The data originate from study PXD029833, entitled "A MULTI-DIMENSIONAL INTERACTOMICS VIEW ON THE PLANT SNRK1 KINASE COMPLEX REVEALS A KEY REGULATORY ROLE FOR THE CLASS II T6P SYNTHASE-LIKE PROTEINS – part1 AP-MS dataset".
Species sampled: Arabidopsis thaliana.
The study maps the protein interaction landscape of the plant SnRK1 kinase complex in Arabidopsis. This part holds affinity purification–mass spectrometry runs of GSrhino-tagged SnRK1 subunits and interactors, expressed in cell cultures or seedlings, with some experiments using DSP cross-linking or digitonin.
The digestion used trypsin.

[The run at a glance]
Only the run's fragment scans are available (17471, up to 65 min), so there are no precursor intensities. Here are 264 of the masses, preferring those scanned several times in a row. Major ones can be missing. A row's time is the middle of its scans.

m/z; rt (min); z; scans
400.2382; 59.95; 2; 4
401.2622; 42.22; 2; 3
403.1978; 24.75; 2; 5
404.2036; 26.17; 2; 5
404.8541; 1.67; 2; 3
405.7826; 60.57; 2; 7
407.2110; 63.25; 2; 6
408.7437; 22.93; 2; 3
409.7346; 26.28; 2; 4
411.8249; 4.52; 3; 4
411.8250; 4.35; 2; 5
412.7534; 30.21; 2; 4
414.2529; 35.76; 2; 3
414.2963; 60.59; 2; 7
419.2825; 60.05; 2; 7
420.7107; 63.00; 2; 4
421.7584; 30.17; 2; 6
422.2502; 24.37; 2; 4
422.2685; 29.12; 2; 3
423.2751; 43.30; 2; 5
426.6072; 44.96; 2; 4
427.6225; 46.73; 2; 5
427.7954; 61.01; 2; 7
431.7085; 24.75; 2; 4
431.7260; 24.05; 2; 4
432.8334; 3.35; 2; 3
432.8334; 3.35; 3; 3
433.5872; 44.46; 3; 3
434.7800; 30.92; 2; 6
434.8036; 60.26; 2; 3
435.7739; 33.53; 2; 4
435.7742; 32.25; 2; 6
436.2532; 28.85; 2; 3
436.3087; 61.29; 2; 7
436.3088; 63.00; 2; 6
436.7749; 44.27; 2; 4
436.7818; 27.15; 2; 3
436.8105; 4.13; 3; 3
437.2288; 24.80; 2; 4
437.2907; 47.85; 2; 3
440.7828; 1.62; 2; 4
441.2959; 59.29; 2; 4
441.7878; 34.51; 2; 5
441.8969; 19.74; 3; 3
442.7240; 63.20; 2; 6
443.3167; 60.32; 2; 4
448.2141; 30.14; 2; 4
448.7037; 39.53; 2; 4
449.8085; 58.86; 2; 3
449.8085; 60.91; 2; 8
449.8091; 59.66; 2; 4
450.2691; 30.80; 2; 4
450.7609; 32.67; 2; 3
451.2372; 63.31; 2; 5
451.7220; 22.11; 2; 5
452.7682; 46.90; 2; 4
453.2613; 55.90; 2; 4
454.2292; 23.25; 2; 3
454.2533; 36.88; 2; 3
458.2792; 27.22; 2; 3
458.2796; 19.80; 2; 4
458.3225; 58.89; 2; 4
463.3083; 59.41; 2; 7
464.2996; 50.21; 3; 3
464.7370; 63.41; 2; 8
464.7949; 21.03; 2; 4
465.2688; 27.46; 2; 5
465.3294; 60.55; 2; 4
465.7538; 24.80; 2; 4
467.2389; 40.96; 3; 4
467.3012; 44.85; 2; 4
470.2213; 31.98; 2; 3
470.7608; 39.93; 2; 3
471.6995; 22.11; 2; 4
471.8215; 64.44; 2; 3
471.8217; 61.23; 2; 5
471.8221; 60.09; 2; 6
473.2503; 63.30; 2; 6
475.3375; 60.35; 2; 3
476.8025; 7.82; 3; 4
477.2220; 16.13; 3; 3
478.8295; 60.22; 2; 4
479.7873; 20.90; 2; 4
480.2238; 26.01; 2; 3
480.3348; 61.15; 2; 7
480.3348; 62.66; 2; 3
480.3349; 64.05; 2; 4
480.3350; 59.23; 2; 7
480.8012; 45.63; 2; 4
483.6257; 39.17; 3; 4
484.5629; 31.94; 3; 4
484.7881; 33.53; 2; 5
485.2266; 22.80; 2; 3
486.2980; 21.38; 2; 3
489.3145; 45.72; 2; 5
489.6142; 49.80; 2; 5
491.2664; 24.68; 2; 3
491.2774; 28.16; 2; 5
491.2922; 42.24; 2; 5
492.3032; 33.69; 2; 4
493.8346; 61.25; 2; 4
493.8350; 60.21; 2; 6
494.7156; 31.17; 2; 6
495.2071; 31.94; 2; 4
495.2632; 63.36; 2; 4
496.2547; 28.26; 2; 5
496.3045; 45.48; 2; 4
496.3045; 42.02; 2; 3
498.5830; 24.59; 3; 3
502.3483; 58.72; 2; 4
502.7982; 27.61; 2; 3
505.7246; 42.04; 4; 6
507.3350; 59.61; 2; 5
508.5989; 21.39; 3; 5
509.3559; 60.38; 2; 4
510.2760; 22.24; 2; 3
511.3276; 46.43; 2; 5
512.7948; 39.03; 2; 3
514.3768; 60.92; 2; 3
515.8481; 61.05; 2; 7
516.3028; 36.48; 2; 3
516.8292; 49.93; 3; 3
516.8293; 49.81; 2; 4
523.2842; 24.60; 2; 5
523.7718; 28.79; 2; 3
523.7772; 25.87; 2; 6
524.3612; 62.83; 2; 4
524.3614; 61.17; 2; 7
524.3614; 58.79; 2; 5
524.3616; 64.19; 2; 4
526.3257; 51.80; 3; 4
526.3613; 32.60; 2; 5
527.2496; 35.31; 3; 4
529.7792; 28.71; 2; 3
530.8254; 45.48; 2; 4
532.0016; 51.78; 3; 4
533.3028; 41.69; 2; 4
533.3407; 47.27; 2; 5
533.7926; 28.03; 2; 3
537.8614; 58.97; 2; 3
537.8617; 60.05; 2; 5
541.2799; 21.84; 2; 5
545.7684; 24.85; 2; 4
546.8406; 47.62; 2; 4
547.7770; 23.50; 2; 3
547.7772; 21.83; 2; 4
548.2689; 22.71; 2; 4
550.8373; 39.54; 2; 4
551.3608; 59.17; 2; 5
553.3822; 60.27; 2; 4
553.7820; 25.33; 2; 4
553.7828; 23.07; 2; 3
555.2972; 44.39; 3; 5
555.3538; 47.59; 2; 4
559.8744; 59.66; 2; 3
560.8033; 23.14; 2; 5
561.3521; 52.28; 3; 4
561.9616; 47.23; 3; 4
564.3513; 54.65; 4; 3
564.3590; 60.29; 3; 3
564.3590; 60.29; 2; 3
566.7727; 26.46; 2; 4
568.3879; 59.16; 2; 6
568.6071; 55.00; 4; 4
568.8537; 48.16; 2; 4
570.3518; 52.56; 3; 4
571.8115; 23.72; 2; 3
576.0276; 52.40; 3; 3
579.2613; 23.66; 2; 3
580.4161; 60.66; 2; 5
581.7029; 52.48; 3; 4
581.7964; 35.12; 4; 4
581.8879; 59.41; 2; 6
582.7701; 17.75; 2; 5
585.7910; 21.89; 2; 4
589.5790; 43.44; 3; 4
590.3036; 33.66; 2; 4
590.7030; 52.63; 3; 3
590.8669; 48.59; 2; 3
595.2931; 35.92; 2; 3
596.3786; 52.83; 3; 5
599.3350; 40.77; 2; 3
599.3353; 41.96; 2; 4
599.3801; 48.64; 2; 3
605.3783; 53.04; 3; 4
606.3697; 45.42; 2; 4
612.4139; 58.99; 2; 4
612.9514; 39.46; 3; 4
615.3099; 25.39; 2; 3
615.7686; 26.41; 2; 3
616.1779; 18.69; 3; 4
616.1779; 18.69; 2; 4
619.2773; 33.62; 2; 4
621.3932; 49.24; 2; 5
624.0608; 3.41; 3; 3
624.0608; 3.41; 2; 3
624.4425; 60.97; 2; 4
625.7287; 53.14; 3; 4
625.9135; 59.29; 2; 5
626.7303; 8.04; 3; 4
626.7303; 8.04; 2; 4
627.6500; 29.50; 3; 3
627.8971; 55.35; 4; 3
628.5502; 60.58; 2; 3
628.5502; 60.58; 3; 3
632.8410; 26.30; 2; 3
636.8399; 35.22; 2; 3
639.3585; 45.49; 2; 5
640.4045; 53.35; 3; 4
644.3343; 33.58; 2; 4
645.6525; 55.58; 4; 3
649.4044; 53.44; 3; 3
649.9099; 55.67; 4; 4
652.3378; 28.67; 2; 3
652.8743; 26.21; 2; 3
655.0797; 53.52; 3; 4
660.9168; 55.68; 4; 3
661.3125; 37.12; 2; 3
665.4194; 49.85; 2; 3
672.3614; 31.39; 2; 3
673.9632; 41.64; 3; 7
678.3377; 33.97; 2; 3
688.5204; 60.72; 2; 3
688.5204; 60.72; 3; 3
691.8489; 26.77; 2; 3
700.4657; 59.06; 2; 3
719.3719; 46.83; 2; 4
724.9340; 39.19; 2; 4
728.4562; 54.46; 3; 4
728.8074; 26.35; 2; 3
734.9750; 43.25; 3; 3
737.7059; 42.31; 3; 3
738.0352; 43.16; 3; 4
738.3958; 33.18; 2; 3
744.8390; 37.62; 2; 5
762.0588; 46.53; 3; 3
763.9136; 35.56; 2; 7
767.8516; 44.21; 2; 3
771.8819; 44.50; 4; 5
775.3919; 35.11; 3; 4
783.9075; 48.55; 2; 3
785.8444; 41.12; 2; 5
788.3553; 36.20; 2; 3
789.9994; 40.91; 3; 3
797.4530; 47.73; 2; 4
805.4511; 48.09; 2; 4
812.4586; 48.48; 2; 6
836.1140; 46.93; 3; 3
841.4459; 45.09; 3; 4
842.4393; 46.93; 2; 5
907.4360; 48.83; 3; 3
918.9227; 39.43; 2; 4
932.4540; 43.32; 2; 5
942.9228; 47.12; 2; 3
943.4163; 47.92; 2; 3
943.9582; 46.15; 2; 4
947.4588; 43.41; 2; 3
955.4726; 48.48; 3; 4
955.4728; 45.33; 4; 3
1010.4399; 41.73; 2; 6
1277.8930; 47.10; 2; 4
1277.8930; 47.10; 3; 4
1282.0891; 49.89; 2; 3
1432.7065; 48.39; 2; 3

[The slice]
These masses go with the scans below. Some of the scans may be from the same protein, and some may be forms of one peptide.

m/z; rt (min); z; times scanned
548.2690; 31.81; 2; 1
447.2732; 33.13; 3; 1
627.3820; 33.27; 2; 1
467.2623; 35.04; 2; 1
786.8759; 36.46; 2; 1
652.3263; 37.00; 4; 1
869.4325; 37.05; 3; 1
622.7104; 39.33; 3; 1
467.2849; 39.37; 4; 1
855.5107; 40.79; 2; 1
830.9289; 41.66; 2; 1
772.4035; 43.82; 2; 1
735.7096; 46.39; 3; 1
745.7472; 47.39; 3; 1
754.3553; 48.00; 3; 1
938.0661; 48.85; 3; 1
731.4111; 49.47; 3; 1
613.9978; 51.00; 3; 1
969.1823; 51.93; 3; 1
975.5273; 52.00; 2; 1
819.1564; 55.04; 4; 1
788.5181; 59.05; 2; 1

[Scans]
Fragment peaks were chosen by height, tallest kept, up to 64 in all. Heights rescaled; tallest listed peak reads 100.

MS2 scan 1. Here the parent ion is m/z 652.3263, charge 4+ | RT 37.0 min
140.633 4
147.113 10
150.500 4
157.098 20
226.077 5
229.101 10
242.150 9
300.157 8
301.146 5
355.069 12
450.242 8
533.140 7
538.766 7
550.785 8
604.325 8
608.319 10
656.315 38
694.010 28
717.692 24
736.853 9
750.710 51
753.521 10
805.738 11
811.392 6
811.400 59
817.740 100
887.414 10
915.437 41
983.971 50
Candidates:
* GVEAVAIHGGKDQEDREYAISSFK, 90%
Identified fragments: y1 (147.113), b2 (157.098), int. AVA (242.150), int. VEA (300.157), y4-H2O (450.242), y9 2+ (550.785), y17 3+ (656.315), y18 3+ (694.010), y19 3+ (717.692), y12 2+ (736.853), y20 3+ (750.710), y16 2+ (915.437), y17 2+ (983.971)

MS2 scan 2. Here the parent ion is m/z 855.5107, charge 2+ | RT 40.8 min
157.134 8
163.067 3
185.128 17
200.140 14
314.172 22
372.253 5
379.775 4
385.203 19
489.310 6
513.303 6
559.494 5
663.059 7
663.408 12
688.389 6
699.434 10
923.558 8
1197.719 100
Candidates:
* LAEAKPSLLVQATQLK, 90%
Identified fragments: a2 (157.134), b2 (185.128), int. AK (200.140), b3 (314.172), b4 (385.203), y4 (489.310), b5 (513.303), y12 2+ (663.408), y6 (688.389), b9 (923.558), y11 (1197.719)

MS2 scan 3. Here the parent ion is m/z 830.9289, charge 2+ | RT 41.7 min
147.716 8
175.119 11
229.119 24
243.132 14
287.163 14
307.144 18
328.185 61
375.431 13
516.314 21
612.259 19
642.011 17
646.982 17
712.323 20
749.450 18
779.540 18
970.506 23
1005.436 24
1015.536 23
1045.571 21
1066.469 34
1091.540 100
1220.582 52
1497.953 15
Candidates: not identified

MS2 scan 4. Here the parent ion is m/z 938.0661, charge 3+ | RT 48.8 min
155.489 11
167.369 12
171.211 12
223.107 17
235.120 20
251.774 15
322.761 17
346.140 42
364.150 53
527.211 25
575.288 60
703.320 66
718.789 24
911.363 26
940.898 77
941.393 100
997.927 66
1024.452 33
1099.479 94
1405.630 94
Candidates: unknown

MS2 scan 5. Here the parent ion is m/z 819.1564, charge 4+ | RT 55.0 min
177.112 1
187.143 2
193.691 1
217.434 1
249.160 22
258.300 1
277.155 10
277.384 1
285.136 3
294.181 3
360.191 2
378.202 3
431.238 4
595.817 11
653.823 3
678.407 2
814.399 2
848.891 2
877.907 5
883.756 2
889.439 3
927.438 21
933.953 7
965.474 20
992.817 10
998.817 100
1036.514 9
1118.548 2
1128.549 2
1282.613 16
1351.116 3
Candidates:
* YLTLDEADRLVDLGFEDDIREVFDHFK at M+3, 90%
Identified fragments: a2 (249.160), b2 (277.155), int. HF (285.136), y2 (294.181), b3-H2O (360.191), b3 (378.202), y3 (431.238), y13 2+ (848.891), y23 3+ (927.438), y15 2+ (933.953), y25 3+ (998.817), y26 3+ (1036.514)

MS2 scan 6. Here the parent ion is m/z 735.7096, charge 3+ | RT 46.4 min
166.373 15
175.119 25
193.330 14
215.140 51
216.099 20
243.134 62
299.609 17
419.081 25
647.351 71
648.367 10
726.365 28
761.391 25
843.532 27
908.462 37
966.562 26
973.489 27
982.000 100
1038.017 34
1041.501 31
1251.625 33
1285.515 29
Candidates:
* IEAGNVIEKEVDFNPDFIR, 90%
Identified fragments: y1 (175.119), a2 (215.140), b2 (243.134), y5 (647.351), y6 (761.391), y7 (908.462), y17-NH3 2+ (973.489), y17 2+ (982.000), y18-NH3 2+ (1038.017)

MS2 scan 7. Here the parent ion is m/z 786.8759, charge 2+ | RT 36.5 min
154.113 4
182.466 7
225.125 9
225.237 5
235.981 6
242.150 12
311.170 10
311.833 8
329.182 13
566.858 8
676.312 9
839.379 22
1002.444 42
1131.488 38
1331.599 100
Candidates:
* IQSLEYYNQQMR, 99%
Identified fragments: b2-NH3 (225.125), b2 (242.150), b3-H2O (311.170), b3 (329.182), y5 (676.312), y6 (839.379), y7 (1002.444), y8 (1131.488), y10 (1331.599)

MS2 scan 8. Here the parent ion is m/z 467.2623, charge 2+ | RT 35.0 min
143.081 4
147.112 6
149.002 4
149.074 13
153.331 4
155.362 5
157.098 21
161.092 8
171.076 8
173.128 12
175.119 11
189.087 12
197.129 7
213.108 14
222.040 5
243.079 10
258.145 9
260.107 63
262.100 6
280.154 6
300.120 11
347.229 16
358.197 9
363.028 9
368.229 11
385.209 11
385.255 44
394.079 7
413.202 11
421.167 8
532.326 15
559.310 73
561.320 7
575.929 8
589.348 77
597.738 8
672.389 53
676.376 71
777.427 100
Candidates:
* GVTSGFPLR, 99%
Identified fragments: b2 (157.098), int. TS-CO (161.092), int. TS-H2O (171.076), y1 (175.119), int. TS (189.087), b3 (258.145), y3-NH3 (368.229), y3 (385.255), y4 (532.326), y5 (589.348), y6 (676.376), y7 (777.427)

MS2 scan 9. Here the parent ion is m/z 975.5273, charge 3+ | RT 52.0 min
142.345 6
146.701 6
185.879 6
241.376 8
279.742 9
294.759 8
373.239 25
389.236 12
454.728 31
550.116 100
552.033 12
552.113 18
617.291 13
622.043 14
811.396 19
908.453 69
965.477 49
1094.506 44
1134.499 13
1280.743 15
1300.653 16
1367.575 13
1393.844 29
Candidates:
* TLGLVLLRGEEVISM[+15.9949]TVEGPPPPEESR at M+3, 90%
Identified fragments: y8 2+ (454.728), y5 (617.291), y7 (811.396), y8 (908.453), y9 (965.477), y10 (1094.506), b12 (1280.743), b13 (1393.844)

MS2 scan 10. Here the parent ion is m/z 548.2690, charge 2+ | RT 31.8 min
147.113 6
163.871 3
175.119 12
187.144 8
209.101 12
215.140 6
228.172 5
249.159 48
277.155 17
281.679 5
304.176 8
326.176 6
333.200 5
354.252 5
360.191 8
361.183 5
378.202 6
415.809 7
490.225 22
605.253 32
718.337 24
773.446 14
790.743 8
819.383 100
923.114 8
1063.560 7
Candidates:
* YLTLDEADR, 99%
Identified fragments: y1 (175.119), int. LT-CO (187.144), int. LT (215.140), a2 (249.159), b2 (277.155), b3-H2O (360.191), y3 (361.183), b3 (378.202), y4 (490.225), y5 (605.253), y6 (718.337), y7 (819.383)

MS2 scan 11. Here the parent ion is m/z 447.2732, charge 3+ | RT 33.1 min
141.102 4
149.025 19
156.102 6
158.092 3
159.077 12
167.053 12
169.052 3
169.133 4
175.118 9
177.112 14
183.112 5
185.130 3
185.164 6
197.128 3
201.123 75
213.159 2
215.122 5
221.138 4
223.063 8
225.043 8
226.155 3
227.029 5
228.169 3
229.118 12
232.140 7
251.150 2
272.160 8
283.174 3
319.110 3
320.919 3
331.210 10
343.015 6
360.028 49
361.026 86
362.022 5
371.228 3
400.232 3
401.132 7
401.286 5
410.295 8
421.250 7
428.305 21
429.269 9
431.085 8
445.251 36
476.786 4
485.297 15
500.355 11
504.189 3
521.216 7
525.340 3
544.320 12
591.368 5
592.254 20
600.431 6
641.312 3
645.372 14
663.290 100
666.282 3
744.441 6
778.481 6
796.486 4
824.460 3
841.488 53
Candidates:
* SALVKPVTVNVGR, 99%
Identified fragments: y1-NH3 (158.092), b2 (159.077), y1 (175.118), y2 (232.140), b3 (272.160), y3 (331.210), b4 (371.228), y8 2+ (421.250), y4 (445.251), y9-NH3 2+ (476.786), y9 2+ (485.297), y5 (544.320), y11 2+ (591.368), y6 (645.372), y7 (744.441), b8-H2O (778.481), b8 (796.486), y8-NH3 (824.460), y8 (841.488)

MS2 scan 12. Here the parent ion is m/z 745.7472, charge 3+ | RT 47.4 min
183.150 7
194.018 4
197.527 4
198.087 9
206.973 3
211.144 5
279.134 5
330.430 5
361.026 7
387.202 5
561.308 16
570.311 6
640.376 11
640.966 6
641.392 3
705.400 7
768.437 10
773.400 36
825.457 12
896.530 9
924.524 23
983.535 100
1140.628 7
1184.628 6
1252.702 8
Candidates:
* REQLLQGVQSLPIPMQIER, 90%
Identified fragments: int. LP-CO (183.150), int. LP (211.144), y6 2+ (387.202), b10-H2O 2+ (561.308), b10 2+ (570.311), b5 (640.376), b6 (768.437), y6 (773.400), b7 (825.457), a8 (896.530), b8 (924.524), y8 (983.535), b11 (1252.702)

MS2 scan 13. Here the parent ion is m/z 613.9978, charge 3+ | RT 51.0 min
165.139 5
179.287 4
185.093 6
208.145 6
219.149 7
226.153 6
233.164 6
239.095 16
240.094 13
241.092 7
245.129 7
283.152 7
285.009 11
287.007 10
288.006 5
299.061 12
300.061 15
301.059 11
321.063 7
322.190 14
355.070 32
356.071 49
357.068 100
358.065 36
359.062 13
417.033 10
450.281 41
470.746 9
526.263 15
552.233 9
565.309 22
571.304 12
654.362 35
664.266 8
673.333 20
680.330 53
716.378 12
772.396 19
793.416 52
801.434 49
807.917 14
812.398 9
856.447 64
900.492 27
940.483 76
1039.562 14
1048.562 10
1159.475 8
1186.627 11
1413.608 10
Candidates:
* KPPSPFFVFLDDFRK, 99%
Identified fragments: int. PS (185.093), b2-H2O (208.145), b2 (226.153), int. PF (245.129), y3 (450.281), y7 2+ (470.746), int. PPSPF (526.263), y4 (565.309), b6 (654.362), int. PPSPFF (673.333), y5 (680.330), y6 (793.416), b7 (801.434), y13 2+ (807.917), y14 2+ (856.447), b8 (900.492), y7 (940.483), y8 (1039.562), y9 (1186.627)

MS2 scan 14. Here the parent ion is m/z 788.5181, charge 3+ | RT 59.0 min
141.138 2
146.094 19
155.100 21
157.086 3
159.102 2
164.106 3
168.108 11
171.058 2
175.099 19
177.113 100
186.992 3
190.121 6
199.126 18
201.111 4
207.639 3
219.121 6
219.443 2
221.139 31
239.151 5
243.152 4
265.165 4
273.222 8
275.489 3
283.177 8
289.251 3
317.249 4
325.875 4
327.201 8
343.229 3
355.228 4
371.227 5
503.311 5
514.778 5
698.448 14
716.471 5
Candidates: unassigned

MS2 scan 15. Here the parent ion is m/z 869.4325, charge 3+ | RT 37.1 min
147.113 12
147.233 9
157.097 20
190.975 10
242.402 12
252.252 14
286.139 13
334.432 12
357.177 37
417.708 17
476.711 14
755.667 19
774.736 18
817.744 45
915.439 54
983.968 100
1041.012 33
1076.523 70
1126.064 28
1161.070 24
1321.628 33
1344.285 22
Same neutral mass as scan 1, at another charge and at about the same time. The peaks in common include that scan's b2, y1, y16 2+ and y17 2+.
Candidates:
* GVEAVAIHGGKDQEDREYAISSFK, 90%
Identified fragments: y1 (147.113), b2 (157.097), b3 (286.139), b4 (357.177), y16 2+ (915.439), y17 2+ (983.968), y21 2+ (1161.070)

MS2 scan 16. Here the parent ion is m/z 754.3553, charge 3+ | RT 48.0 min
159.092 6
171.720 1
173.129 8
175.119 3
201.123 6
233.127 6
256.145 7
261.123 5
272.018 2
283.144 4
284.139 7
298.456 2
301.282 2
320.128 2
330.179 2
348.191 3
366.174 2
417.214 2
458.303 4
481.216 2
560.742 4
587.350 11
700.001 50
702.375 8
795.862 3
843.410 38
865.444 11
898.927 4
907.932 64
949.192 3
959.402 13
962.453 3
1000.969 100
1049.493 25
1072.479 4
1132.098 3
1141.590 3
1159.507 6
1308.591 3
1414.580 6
Candidates:
* YPWEGSERDYIYDELLGR, 99%
Identified fragments: W immonium (159.092), y1 (175.119), a2 (233.127), int. PW-CO (256.145), b2 (261.123), int. PW (284.139), y4 (458.303), b9 2+ (560.742), y5 (587.350), y17 3+ (700.001), y6 (702.375), y14 2+ (843.410), y7 (865.444), y15-H2O 2+ (898.927), y15 2+ (907.932), y16 2+ (1000.969), y17 2+ (1049.493), y9 (1141.590)

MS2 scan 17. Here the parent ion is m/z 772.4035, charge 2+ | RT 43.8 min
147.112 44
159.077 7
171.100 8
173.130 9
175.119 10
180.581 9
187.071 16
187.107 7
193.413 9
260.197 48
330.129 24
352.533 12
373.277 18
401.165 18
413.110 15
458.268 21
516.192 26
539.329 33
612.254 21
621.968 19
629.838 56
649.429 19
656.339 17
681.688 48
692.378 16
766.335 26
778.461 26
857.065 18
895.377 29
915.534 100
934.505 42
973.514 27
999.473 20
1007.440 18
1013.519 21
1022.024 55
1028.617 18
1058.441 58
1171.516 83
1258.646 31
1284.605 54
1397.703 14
Candidates:
* ADVDDIHEYLLLK, 99%
Identified fragments: y1 (147.112), a2 (159.077), b2 (187.071), y2 (260.197), int. DVD (330.129), y3 (373.277), b4 (401.165), y7 2+ (458.268), b5 (516.192), y10 2+ (629.838), y5 (649.429), b7 (766.335), y6 (778.461), b8 (895.377), y7 (915.534), y8 (1028.617), b9 (1058.441), b10 (1171.516), y10 (1258.646), b11 (1284.605), b12 (1397.703)

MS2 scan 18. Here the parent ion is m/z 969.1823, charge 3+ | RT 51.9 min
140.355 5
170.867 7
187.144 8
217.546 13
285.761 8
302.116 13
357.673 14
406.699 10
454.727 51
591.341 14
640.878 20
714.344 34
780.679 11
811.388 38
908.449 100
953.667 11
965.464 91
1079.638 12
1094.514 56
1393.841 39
Candidates:
* TLGLVLLRGEEVISMTVEGPPPPEESR, 90%
Identified fragments: a2 (187.144), y6 2+ (357.673), y8 2+ (454.727), b11 2+ (591.341), b12 2+ (640.878), y6 (714.344), y7 (811.388), y8 (908.449), y9 (965.464), y10 (1094.514), b13 (1393.841)

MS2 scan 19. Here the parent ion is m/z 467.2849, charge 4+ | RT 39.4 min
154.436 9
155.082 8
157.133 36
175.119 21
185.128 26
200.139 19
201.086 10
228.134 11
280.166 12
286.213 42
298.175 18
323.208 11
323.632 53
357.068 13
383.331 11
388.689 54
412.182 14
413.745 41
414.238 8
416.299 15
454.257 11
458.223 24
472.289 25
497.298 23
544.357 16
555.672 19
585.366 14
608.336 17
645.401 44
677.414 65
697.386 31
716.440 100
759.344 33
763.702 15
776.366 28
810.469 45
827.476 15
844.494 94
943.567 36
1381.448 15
Relative to scan 2, the neutral mass is about 156.10 Da heavier. Shared peaks include that scan's b2. Shifted by that mass: scan 2's y4 to 645.401 (y5 here), y6 to 844.494 (y7 here).
Candidates:
* LAEAKPSLLVQATQLKR, 99%
Identified fragments: a2 (157.133), y1 (175.119), b2 (185.128), y3-NH3 2+ (200.139), int. AE (201.086), int. VQ (228.134), int. PSL-H2O (280.166), int. PSL (298.175), y5 2+ (323.208), y7-H2O 2+ (413.745), y7-NH3 2+ (414.238), y3 (416.299), y8 2+ (472.289), y4 (544.357), y10 2+ (585.366), y5 (645.401), y12 2+ (677.414), b7 (697.386), y6 (716.440), b8 (810.469), y7-NH3 (827.476), y7 (844.494), y8 (943.567)

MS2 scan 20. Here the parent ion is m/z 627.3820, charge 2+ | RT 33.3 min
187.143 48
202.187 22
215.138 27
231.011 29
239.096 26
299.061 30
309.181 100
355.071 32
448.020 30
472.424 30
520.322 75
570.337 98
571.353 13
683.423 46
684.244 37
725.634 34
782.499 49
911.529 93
Candidates:
* TIKEVLPAVQR, 99%
Identified fragments: a2 (187.143), b2 (215.138), y9 2+ (520.322), y5 (570.337), b5 (571.353), y6 (683.423), y7 (782.499), y8 (911.529)

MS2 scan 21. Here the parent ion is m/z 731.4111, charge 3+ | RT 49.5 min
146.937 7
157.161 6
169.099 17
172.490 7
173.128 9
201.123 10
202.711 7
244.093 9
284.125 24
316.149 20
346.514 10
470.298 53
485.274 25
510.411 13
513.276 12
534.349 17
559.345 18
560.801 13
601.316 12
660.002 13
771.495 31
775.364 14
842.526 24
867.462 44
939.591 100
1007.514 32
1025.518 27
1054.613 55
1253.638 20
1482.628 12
Candidates:
* KLQDPN[+0.9840]GLASIDPALVELAVK, 85%
Identified fragments: int. PA (169.099), int. SI-CO (173.128), int. SI (201.123), int. QD (244.093), int. DPA (284.125), int. SID (316.149), y9 2+ (470.298), b4 (485.274), b10 2+ (513.276), y5 (559.345), b11-H2O 2+ (560.801), y7 (771.495), y8 (842.526), b8 (867.462), y9 (939.591), b10-H2O (1007.514), b10 (1025.518), y10 (1054.613), b12 (1253.638)

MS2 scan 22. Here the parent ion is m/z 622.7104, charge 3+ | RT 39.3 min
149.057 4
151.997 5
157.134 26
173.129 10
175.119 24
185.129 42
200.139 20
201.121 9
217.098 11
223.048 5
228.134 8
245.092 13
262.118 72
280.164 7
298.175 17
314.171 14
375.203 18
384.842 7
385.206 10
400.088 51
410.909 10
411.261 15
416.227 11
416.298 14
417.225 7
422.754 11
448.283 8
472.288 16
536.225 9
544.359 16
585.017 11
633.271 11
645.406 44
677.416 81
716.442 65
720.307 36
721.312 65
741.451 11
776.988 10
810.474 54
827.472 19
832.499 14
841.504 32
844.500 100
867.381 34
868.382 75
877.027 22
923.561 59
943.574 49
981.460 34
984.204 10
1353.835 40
Same neutral mass as scan 19, in a different charge state and at about the same time. The peaks in common include that scan's y3, y4, y5, y6, y7, y8, y8 2+ and y12 2+.
Candidates:
* LAEAKPSLLVQATQLKR, 99%
Identified fragments: a2 (157.134), y1 (175.119), b2 (185.129), y3-NH3 2+ (200.139), int. VQ (228.134), int. PSL-H2O (280.164), int. PSL (298.175), b3 (314.171), b4 (385.206), int. PSLL (411.261), y3 (416.298), y7 2+ (422.754), y8 2+ (472.288), y4 (544.359), y16 3+ (585.017), y5 (645.406), y12 2+ (677.416), y6 (716.442), y13 2+ (741.451), y14 2+ (776.988), b8 (810.474), y7-NH3 (827.472), y15-H2O 2+ (832.499), y15 2+ (841.504), y7 (844.500), y16 2+ (877.027), b9 (923.561), y8 (943.574), y12 (1353.835)

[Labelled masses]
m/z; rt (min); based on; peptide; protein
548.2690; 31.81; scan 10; YLTLDEADR; RH35
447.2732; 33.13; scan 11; SALVKPVTVNVGR; RH35 (or a close relative)
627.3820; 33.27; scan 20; TIKEVLPAVQR; PFD2
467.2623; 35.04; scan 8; GVTSGFPLR; TRM112A
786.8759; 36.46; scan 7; IQSLEYYNQQMR; Uncharacterized protein AT4g08720 (Q9LDY3)
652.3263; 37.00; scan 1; GVEAVAIHGGKDQEDREYAISSFK; RH35
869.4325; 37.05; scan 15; GVEAVAIHGGKDQEDREYAISSFK; RH35
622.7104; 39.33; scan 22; LAEAKPSLLVQATQLKR; RH35
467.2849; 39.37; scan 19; LAEAKPSLLVQATQLKR; RH35
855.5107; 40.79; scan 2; LAEAKPSLLVQATQLK; RH35
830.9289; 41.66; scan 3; unknown; -
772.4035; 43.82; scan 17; ADVDDIHEYLLLK; RH35 (or a close relative)
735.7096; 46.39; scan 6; IEAGNVIEKEVDFNPDFIR; TRM112A
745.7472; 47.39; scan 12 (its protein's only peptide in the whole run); REQLLQGVQSLPIPMQIER; MED8 (rests on one peptide)
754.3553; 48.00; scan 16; YPWEGSERDYIYDELLGR; EIF2B
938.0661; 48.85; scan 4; unknown; -
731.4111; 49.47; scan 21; KLQDPN[+0.9840]GLASIDPALVELAVK; hypothetical protein (A0A178ULJ7)
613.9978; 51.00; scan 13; KPPSPFFVFLDDFRK; HMGB5
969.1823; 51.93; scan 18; TLGLVLLRGEEVISMTVEGPPPPEESR; Small nuclear ribonucleoprotein-associated protein (A0A384KCA8)
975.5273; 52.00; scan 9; TLGLVLLRGEEVISM[+15.9949]TVEGPPPPEESR at M+3; Small nuclear ribonucleoprotein-associated protein (A0A384KCA8)
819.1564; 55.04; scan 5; YLTLDEADRLVDLGFEDDIREVFDHFK at M+3; RH35
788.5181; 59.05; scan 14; unknown; -

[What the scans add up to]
- Scans 1, 2, 5, 10, 11, 15, 17, 19 and 22: 7 peptides of DEAD-box ATP-dependent RNA helicase 35 (RH35, Q9LU46). These scans cover residues 47-63, 305-331, 353-365 and 408-444 of its 591 residues. 2 of the peptides could also come from a close relative.
- Scans 6 and 8: 2 peptides of Multifunctional methyltransferase subunit TRM112 homolog A (TRM112A, Q8LFJ5). These scans cover residues 15-42 of its 124 residues.